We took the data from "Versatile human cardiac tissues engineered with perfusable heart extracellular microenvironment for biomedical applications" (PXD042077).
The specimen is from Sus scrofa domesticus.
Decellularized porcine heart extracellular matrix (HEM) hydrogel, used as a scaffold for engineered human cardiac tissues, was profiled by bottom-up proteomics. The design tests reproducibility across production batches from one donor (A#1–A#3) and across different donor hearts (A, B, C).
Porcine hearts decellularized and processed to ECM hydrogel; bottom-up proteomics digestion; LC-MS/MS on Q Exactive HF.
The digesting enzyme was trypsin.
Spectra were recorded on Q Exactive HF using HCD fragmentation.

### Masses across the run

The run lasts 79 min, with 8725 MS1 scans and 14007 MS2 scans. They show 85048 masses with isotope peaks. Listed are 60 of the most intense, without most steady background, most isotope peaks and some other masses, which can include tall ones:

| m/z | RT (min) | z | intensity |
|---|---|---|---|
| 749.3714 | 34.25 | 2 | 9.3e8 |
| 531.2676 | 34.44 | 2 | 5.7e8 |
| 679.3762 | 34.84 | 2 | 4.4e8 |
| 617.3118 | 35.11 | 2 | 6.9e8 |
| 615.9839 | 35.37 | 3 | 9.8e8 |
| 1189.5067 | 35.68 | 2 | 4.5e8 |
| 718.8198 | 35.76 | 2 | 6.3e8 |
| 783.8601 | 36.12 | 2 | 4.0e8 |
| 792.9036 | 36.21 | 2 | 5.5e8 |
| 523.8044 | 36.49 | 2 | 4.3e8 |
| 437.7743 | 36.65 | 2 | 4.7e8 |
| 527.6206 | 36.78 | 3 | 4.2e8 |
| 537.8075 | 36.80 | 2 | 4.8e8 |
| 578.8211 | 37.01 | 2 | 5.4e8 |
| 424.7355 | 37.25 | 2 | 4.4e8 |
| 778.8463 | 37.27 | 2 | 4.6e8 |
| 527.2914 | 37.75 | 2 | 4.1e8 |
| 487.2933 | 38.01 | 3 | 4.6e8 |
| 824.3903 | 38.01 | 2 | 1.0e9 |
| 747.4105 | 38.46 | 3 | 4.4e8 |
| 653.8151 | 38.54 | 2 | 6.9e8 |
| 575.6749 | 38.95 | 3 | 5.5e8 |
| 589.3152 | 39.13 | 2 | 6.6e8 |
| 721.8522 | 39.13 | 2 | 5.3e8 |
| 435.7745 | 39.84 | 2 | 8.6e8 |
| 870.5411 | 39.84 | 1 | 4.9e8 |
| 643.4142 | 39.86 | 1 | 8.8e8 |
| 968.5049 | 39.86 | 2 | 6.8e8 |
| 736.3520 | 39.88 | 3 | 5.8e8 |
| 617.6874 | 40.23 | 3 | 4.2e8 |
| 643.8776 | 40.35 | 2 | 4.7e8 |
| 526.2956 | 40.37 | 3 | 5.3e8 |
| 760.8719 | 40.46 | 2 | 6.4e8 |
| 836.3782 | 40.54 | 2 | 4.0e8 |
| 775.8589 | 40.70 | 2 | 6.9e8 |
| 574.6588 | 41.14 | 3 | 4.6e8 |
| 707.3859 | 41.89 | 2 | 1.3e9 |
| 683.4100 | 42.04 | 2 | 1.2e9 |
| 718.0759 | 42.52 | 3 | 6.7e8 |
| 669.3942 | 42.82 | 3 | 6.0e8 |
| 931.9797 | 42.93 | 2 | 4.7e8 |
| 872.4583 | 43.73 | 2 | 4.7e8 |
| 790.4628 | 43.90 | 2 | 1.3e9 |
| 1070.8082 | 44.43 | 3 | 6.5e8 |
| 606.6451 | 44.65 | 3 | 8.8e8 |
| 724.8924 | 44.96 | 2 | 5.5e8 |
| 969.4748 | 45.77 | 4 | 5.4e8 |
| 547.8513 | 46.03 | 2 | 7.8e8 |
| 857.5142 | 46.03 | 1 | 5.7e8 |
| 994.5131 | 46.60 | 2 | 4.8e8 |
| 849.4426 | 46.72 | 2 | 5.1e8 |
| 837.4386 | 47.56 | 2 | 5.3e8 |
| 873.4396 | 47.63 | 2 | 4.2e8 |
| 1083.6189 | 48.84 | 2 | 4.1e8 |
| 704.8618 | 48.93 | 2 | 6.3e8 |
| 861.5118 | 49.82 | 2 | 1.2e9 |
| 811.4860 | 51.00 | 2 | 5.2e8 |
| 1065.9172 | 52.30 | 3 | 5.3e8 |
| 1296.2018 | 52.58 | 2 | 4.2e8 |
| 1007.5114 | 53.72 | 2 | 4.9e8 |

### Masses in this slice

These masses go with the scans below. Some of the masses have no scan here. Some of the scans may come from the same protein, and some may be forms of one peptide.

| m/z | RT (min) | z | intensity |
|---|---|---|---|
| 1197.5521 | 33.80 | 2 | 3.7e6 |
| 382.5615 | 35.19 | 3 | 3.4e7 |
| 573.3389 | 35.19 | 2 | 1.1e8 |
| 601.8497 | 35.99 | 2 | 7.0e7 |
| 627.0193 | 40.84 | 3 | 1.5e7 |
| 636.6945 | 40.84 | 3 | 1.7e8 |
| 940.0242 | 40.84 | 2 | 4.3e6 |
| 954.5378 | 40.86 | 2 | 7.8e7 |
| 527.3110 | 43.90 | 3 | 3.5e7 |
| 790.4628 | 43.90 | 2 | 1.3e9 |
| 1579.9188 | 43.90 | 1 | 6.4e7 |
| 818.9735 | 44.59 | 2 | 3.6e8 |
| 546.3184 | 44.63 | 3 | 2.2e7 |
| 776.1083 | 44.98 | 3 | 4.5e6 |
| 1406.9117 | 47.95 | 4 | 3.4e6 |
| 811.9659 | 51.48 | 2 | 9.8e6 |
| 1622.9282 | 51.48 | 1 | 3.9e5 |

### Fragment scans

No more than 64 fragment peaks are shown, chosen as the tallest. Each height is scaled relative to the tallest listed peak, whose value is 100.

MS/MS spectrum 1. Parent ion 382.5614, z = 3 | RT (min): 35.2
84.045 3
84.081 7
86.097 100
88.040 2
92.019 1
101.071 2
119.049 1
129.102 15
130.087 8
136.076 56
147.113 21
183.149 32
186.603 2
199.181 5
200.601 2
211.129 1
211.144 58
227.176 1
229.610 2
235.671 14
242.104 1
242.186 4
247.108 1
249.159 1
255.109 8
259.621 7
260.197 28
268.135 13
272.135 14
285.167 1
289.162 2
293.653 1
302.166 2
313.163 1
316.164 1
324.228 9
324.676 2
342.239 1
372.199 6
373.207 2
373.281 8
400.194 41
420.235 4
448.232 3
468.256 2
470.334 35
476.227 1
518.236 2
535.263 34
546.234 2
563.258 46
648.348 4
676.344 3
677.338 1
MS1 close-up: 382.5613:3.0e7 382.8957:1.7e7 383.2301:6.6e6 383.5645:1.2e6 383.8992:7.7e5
Peak labels:
- Q-NH3 immonium, 84.05
- K-NH3 immonium, 84.08
- L/I immonium, 86.10
- a1, 88.04
- Q immonium, 101.07
- y1-H2O, 129.10
- y1-NH3, 130.09
- Y immonium, 136.08
- y1, 147.11
- int LP-CO, 183.15
- int LI-CO, 199.18
- b3++, 200.60
- int LP, 211.14
- int LI, 227.18
- y4++, 235.67
- y2-H2O, 242.19
- b2-NH3, 255.11
- y2, 260.20
- b2, 272.14
- int RQ, 285.17
- int LPL, 324.23
- a3, 372.20
- y3, 373.28
- b3, 400.19
- int RQY, 448.23
- y4, 470.33
- a4, 535.26
- b4-NH3, 546.23
- b4, 563.26
- a5, 648.35
- b5, 676.34
Call: DRQYLPLIK
Conf.: secure, 99%
Next best: none close
From: Fibrinogen alpha chain (A0A8D1JIP8)

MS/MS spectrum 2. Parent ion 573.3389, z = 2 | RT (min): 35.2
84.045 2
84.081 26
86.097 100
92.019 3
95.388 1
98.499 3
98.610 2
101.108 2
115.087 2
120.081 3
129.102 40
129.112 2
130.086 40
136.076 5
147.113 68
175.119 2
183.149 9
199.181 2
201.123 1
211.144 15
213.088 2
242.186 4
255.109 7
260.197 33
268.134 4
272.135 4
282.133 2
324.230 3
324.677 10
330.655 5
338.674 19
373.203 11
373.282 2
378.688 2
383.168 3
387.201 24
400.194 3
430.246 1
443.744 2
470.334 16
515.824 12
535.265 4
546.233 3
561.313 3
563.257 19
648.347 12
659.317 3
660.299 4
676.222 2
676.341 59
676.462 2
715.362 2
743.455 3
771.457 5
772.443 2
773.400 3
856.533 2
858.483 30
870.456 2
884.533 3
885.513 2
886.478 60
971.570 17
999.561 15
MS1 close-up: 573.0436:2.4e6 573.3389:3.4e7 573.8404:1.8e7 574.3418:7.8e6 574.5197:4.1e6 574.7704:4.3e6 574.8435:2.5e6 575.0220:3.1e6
The same neutral mass as scan 1, in a different charge state and at about the same time. Recurring here: that scan's b2, b3, b4, b5, y1, y2, y3 and y4.
Peak labels:
- Q-NH3 immonium, 84.05
- K-NH3 immonium, 84.08
- L/I immonium, 86.10
- K immonium, 101.11
- y1-H2O, 129.10
- R immonium, 129.11
- y1-NH3, 130.09
- Y immonium, 136.08
- y1, 147.11
- int LP-CO, 183.15
- int LP, 211.14
- y2-H2O, 242.19
- b2-NH3, 255.11
- y2, 260.20
- b2, 272.14
- b4++, 282.13
- int LPL, 324.23
- b5++, 338.67
- y3, 373.28
- b6-NH3++, 378.69
- b3-NH3, 383.17
- b6++, 387.20
- b3, 400.19
- b7++, 443.74
- y4, 470.33
- y8++, 515.82
- a4, 535.27
- b4-NH3, 546.23
- int RQYL, 561.31
- b4, 563.26
- a5, 648.35
- b5-NH3, 659.32
- b5, 676.34
- b6, 773.40
- a7, 858.48
- b7, 886.48
- a8, 971.57
- b8, 999.56
Call: DRQYLPLIK
Conf.: secure, 99%
Next best: none close
From: Fibrinogen alpha chain (A0A8D1JIP8)

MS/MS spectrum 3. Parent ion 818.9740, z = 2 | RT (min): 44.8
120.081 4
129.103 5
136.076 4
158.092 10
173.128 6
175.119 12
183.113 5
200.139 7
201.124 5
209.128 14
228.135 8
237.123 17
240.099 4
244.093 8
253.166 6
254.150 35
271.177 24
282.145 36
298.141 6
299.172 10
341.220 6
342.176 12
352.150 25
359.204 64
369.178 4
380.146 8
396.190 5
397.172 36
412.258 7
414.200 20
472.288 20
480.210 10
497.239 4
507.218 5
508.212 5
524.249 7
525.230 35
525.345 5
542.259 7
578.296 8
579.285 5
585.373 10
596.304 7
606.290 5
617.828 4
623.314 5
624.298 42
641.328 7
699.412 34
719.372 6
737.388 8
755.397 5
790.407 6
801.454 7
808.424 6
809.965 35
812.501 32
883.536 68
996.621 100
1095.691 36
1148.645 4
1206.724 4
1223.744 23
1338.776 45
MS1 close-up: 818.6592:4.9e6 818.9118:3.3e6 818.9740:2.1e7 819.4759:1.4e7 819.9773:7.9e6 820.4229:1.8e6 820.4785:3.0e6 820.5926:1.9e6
Peak labels: none made
Call: no reliable match

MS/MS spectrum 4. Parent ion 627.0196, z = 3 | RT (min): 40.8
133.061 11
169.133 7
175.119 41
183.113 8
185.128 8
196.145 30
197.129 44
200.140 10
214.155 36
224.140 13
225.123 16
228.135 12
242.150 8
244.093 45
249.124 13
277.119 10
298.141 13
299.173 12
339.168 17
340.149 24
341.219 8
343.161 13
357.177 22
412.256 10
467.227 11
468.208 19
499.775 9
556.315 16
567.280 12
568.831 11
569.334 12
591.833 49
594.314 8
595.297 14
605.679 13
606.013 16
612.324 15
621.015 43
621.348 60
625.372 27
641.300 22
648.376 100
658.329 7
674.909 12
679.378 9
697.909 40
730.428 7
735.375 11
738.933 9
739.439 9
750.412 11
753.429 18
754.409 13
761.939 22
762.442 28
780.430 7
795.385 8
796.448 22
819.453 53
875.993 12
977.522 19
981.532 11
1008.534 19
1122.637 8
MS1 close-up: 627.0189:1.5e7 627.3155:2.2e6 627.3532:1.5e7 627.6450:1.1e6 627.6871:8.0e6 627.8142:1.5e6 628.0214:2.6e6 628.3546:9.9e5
Peak labels:
- y1, 175.12
- int IA, 185.13
- int QV-CO, 200.14
- a2, 214.16
- b2-H2O, 224.14
- b2-NH3, 225.12
- int QV, 228.14
- b2, 242.15
- int DQ, 244.09
- int AIN, 299.17
- b3-H2O, 339.17
- b3-NH3, 340.15
- int QVI, 341.22
- int DQV, 343.16
- b3, 357.18
- int QVIA, 412.26
- b4-H2O, 467.23
- b4-NH3, 468.21
- y8++, 499.78
- y9++, 556.32
- b5-NH3, 567.28
- y10++, 591.83
- precursor-H2O+++, 621.02
- precursor-NH3+++, 621.35
- y5-NH3, 641.30
- y11++, 648.38
- y5, 658.33
- b6-H2O, 679.38
- y12++, 697.91
- b7-H2O, 750.41
- y13-NH3++, 753.43
- y13++, 761.94
- y13++ 13C, 762.44
- y14++, 819.45
- y15++, 875.99
Call: QLDQVIAINLLPS(fo)RDR
Conf.: probable, 85%
Next best: none close
From: Fibrinogen alpha chain (A0A8D1JIP8)

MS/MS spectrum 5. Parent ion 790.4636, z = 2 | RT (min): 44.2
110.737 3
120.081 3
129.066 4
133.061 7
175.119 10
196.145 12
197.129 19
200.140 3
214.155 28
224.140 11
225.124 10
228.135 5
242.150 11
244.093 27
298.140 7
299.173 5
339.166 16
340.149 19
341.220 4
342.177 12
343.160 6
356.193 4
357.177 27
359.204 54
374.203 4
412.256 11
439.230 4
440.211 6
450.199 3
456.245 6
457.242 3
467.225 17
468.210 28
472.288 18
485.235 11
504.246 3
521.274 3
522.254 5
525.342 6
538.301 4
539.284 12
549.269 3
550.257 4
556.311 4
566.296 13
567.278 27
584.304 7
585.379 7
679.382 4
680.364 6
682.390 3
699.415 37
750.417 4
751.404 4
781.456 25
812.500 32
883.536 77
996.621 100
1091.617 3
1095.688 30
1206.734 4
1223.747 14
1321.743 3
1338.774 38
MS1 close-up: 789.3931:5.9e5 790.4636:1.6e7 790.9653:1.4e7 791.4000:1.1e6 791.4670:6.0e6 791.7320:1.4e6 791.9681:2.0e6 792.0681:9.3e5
Against scan 4, this peptide measures about 299.12 Da lighter. The peaks in common include scan 4's b2, b3 and y1. Moved by the same mass: scan 4's y5 to 359.20 (y3 here).
Peak labels:
- y1, 175.12
- int QV-CO, 200.14
- a2, 214.16
- b2-H2O, 224.14
- b2-NH3, 225.12
- int QV, 228.14
- b2, 242.15
- int DQ, 244.09
- int AIN, 299.17
- b3-H2O, 339.17
- b3-NH3, 340.15
- int QVI, 341.22
- y3-NH3, 342.18
- int DQV, 343.16
- b3, 357.18
- y3, 359.20
- int QVIA, 412.26
- int LDQV, 456.25
- a4, 457.24
- b4-H2O, 467.23
- b4-NH3, 468.21
- y4, 472.29
- b4, 485.24
- a5, 556.31
- b5-H2O, 566.30
- b5-NH3, 567.28
- b5, 584.30
- b6-H2O, 679.38
- b6-NH3, 680.36
- y6-NH3, 682.39
- y6, 699.42
- b7-H2O, 750.42
- b7-NH3, 751.40
- precursor-H2O++, 781.46
- y7, 812.50
- y8, 883.54
- y9, 996.62
- b10-NH3, 1091.62
- y10, 1095.69
- y11, 1223.75
- y12-NH3, 1321.74
- y12, 1338.77
Call: QLDQVIAINLLPSR
Conf.: secure, 99%
Next best: none close
From: Fibrinogen alpha chain (A0A8D1JIP8)

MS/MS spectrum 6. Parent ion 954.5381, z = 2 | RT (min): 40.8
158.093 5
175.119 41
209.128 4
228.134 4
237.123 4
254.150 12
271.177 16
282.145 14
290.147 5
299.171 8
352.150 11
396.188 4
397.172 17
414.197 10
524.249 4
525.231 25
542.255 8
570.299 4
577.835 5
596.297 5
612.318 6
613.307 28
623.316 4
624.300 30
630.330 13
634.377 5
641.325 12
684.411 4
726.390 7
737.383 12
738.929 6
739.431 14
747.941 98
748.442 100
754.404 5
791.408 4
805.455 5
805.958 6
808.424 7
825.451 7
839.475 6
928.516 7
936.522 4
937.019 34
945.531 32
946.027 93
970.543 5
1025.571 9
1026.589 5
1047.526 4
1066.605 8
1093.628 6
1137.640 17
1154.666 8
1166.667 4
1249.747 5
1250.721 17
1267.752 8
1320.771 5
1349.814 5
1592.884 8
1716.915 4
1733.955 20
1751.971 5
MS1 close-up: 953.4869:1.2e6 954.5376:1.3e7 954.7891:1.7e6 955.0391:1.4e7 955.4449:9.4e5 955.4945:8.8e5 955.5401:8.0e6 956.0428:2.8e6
Peak labels: none made
Call: unknown

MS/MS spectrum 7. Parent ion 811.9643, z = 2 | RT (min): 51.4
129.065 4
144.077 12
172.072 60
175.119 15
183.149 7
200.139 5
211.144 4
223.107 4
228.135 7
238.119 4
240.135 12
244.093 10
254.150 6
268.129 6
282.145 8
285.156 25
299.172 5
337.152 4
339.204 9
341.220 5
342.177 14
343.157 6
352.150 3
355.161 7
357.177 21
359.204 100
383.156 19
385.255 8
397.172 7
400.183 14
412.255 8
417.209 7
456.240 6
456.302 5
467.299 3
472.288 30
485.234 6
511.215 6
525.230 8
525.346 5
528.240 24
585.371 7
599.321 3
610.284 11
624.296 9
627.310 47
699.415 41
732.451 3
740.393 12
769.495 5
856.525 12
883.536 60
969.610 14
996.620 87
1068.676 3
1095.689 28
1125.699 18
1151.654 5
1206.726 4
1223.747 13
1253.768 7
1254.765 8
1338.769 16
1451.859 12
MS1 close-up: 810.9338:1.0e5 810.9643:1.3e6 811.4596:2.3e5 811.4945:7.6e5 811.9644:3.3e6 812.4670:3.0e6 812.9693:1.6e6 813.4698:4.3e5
Against scan 5, this peptide measures about 43.00 Da heavier. Shared peaks include that scan's y3, y4, y6, y8, y9, y10, y11 and y12. Moved by the same mass: that scan's b2 to 285.16, b3 to 400.18, b4 to 528.24, b5 to 627.31.
Peak labels:
- a1, 144.08
- b1, 172.07
- y1, 175.12
- int LP-CO, 183.15
- int QV-CO, 200.14
- int LP, 211.14
- int QV, 228.14
- int DQ, 244.09
- b2-NH3, 268.13
- b2, 285.16
- int AIN, 299.17
- int QVI, 341.22
- y3-NH3, 342.18
- int LDQ, 357.18
- y3, 359.20
- b3-NH3, 383.16
- b3, 400.18
- int QVIA, 412.26
- y4, 472.29
- b4-NH3, 511.22
- b4, 528.24
- y5, 585.37
- b5-NH3, 610.28
- b5, 627.31
- y6, 699.42
- b6, 740.39
- y8, 883.54
- y9, 996.62
- y10, 1095.69
- y11-NH3, 1206.73
- y11, 1223.75
- y12, 1338.77
- y13, 1451.86
Call: (carb)-QLDQVIAINLLPSR
Conf.: probable, 90%
Next best: none close
From: Fibrinogen alpha chain (A0A8D1JIP8)

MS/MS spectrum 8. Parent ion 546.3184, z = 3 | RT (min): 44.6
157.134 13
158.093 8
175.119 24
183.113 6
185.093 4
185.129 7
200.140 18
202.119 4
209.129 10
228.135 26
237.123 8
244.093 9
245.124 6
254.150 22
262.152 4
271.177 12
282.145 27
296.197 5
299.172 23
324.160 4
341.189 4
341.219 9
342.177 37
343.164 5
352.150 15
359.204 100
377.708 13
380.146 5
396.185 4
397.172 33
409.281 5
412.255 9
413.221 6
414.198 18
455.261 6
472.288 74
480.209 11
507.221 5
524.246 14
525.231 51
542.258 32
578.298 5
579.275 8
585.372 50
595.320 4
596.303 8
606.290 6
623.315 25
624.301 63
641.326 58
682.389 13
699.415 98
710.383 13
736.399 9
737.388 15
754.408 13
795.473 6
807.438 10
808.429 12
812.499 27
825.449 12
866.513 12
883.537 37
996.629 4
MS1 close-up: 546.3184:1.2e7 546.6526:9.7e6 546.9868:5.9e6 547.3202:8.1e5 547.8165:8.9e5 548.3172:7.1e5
Peak labels:
- int IA-CO, 157.13
- a1, 158.09
- y1, 175.12
- int PS, 185.09
- int IA, 185.13
- y4-NH3++, 228.14
- int DQ, 244.09
- y2-NH3, 245.12
- y2, 262.15
- a2, 271.18
- b2-NH3, 282.15
- b2, 299.17
- int QVI, 341.22
- y3-NH3, 342.18
- int DQV, 343.16
- y3, 359.20
- b3-H2O, 396.19
- b3-NH3, 397.17
- int QVIA, 412.26
- b3, 414.20
- y4-NH3, 455.26
- y4, 472.29
- b4-H2O, 524.25
- b4-NH3, 525.23
- b4, 542.26
- y5, 585.37
- b5-H2O, 623.32
- b5-NH3, 624.30
- b5, 641.33
- y6-NH3, 682.39
- y6, 699.42
- b6-H2O, 736.40
- b6-NH3, 737.39
- b6, 754.41
- y7-NH3, 795.47
- b7-H2O, 807.44
- y7, 812.50
- b7, 825.45
- y8-NH3, 866.51
- y8, 883.54
- y9, 996.63
Call: (cam)-QLDQVIAINLLPSR
Conf.: uncertain, 40%
Next best: none close
From: Fibrinogen alpha chain (A0A8D1JIP8), if the peptide is right

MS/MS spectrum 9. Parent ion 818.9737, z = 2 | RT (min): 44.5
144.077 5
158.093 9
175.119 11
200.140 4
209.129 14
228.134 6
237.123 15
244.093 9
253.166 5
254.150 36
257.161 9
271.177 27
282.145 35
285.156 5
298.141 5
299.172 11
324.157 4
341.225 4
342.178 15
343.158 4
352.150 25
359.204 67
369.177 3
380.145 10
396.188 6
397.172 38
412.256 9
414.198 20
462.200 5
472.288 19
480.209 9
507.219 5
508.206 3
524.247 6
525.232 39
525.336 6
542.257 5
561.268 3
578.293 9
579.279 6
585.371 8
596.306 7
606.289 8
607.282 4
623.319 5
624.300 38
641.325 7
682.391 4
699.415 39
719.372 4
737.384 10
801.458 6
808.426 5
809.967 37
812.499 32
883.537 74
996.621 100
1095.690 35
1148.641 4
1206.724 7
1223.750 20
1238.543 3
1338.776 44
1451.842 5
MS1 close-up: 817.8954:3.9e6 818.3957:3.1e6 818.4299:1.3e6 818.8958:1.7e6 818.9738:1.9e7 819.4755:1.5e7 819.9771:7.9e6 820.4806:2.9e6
Peak labels: none made
Call: no peptide assigned

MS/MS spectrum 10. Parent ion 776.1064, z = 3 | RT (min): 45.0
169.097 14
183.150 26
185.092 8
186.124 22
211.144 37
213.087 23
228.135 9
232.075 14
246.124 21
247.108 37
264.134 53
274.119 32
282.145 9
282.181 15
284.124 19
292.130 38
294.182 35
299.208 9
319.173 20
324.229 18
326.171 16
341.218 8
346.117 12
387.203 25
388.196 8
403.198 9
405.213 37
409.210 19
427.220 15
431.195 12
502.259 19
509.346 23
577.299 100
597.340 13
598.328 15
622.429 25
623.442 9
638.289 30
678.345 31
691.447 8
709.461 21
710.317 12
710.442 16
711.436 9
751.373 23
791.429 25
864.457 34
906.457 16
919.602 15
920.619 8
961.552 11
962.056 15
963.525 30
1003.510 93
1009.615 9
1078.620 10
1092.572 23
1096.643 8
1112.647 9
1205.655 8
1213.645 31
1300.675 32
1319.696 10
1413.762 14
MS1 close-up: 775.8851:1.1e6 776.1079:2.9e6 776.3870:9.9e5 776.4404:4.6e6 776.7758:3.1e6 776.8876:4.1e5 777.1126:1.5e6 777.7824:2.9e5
Peak labels:
- int PA, 169.10
- int LP-CO, 183.15
- int SP, 185.09
- int LP, 211.14
- int PD, 213.09
- a2, 264.13
- b2-H2O, 274.12
- int PAD, 284.12
- b2, 292.13
- y2, 294.18
- int IK(cam), 299.21
- int LPL, 324.23
- int LPD, 326.17
- b3-H2O, 387.20
- b3, 405.21
- y3, 409.21
- int PDIT, 427.22
- int PADF, 431.20
- int PLIK(cam), 509.35
- y5, 577.30
- b5-H2O, 597.34
- b5-NH3, 598.33
- int PLIK(cam)I, 622.43
- y6, 678.35
- int PLIK(cam)IS, 709.46
- y7, 791.43
- y8, 906.46
- y17++, 961.55
- y17++ 13C, 962.06
- y9, 1003.51
- b8-NH3, 1009.62
- b9-NH3, 1096.64
- y11, 1213.65
- y12, 1300.68
- y13, 1413.76
Call: QYLPLIK(cam)ISPLPDITPADFK
Conf.: favoured, 75%
Next best: none close
From: Fibrinogen alpha chain (A0A8D1JIP8), if the peptide is right

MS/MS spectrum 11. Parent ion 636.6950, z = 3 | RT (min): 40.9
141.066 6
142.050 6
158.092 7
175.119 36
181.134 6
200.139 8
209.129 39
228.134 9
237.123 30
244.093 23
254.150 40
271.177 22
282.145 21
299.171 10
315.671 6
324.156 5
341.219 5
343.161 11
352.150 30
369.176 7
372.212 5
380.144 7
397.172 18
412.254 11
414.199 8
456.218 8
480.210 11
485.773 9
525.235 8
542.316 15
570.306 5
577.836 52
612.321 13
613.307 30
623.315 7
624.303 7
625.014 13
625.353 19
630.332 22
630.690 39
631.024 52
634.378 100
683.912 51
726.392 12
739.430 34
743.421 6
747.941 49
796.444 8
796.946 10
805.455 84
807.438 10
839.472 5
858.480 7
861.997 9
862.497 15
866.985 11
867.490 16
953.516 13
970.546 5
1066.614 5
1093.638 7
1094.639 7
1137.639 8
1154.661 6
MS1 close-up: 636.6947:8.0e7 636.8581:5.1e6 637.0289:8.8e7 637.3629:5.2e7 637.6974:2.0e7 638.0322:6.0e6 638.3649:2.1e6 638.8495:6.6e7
Peak labels:
- a1, 158.09
- y1, 175.12
- int QV-CO, 200.14
- int QV, 228.13
- int DQ, 244.09
- a2, 271.18
- b2-NH3, 282.15
- b2, 299.17
- y5++, 315.67
- int QVI, 341.22
- int DQV, 343.16
- y6++, 372.21
- b3-NH3, 397.17
- int QVIA, 412.25
- b3, 414.20
- int PSRD, 456.22
- y8++, 485.77
- b4-NH3, 525.24
- y9++, 542.32
- y10++, 577.84
- y5-H2O, 612.32
- y5-NH3, 613.31
- b5-H2O, 623.32
- b5-NH3, 624.30
- y5, 630.33
- precursor-H2O+++, 630.69
- precursor-NH3+++, 631.02
- y11++, 634.38
- y12++, 683.91
- y6-NH3, 726.39
- y13-NH3++, 739.43
- y6, 743.42
- y13++, 747.94
- y14-H2O++, 796.44
- y14-NH3++, 796.95
- y14++, 805.46
- b7-H2O, 807.44
- y7-NH3, 839.47
- b15-H2O++, 858.48
- y15++, 862.00
- y15++ 13C, 862.50
- y8-NH3, 953.52
- y8, 970.55
- y10-NH3, 1137.64
- y10, 1154.66
Call: (cam)-QLDQVIAINLLPSRDR
Conf.: favoured, 70%
Next best: none close
From: Fibrinogen alpha chain (A0A8D1JIP8), if the peptide is right

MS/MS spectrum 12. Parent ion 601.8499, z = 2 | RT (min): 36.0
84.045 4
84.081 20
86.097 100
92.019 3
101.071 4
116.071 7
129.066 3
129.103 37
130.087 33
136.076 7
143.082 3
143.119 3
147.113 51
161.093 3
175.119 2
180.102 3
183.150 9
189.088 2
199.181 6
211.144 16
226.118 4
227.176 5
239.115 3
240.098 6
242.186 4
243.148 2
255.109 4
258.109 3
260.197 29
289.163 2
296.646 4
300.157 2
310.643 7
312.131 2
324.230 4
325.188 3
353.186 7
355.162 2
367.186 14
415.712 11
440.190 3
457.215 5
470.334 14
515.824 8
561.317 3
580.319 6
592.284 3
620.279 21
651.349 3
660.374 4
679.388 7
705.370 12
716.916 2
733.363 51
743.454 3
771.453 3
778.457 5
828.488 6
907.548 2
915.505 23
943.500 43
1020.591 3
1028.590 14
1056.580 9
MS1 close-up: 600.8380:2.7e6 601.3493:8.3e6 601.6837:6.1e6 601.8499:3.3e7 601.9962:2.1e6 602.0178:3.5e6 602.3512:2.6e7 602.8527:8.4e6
Compared with scan 2, the neutral mass is about 57.02 Da heavier. The peaks in common include scan 2's y1, y2, y4 and y8++. Shifted by that mass, divided by the ion's charge: that scan's b3 to 457.22, b4 to 620.28, b4++ to 310.64, b5 to 733.36, b5++ to 367.19.
Peak labels:
- Q-NH3 immonium, 84.05
- K-NH3 immonium, 84.08
- L/I immonium, 86.10
- Q immonium, 101.07
- y1-H2O, 129.10
- y1-NH3, 130.09
- Y immonium, 136.08
- y1, 147.11
- int LP-CO, 183.15
- int LI-CO, 199.18
- int LP, 211.14
- int LI, 227.18
- y2-H2O, 242.19
- y2, 260.20
- b4++, 310.64
- b2-NH3, 312.13
- int LPL, 324.23
- b5++, 367.19
- b6++, 415.71
- b3-NH3, 440.19
- b3, 457.22
- y4, 470.33
- y8++, 515.82
- int RQYL, 561.32
- a4, 592.28
- b4, 620.28
- a5, 705.37
- b5, 733.36
- a7, 915.51
- b7, 943.50
- a8, 1028.59
- b8, 1056.58
Call: (cam)-DRQYLPLIK
Conf.: favoured, 80%
Next best: D(cam)RQYLPLIK [outside chance, 10%]
The peaks do not settle the modification site.
From: Fibrinogen alpha chain (A0A8D1JIP8)

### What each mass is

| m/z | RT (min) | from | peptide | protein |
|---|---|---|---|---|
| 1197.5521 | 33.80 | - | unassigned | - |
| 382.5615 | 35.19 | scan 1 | DRQYLPLIK | Fibrinogen alpha chain (A0A8D1JIP8) |
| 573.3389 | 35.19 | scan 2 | DRQYLPLIK | Fibrinogen alpha chain (A0A8D1JIP8) |
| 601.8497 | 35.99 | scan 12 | (cam)-DRQYLPLIK (site uncertain) | Fibrinogen alpha chain (A0A8D1JIP8) |
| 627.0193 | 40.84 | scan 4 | QLDQVIAINLLPS(fo)RDR | Fibrinogen alpha chain (A0A8D1JIP8) |
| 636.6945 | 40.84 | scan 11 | (cam)-QLDQVIAINLLPSRDR (uncertain) | Fibrinogen alpha chain (A0A8D1JIP8), if the peptide is right |
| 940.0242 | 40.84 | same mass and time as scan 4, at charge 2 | QLDQVIAINLLPS(fo)RDR | Fibrinogen alpha chain (A0A8D1JIP8) |
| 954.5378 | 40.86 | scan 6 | unassigned | - |
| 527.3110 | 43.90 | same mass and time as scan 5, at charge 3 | QLDQVIAINLLPSR | Fibrinogen alpha chain (A0A8D1JIP8) |
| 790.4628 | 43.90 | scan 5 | QLDQVIAINLLPSR | Fibrinogen alpha chain (A0A8D1JIP8) |
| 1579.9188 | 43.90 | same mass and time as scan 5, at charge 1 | QLDQVIAINLLPSR | Fibrinogen alpha chain (A0A8D1JIP8) |
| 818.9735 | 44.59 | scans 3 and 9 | unassigned | - |
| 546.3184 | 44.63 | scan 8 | (cam)-QLDQVIAINLLPSR (only a guess) | Fibrinogen alpha chain (A0A8D1JIP8), if the peptide is right |
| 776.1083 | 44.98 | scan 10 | QYLPLIK(cam)ISPLPDITPADFK (uncertain) | Fibrinogen alpha chain (A0A8D1JIP8), if the peptide is right |
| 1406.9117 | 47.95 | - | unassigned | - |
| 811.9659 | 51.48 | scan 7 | (carb)-QLDQVIAINLLPSR | Fibrinogen alpha chain (A0A8D1JIP8) |
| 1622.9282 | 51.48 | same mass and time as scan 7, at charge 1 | (carb)-QLDQVIAINLLPSR | Fibrinogen alpha chain (A0A8D1JIP8) |

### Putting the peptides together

- Scans 1, 2, 4, 5, 7 and 12: 3 peptides of Fibrinogen alpha chain (A0A8D1JIP8). These scans cover residues 204-226 of its 923 residues. Scans 8, 10 and 11 may belong here too.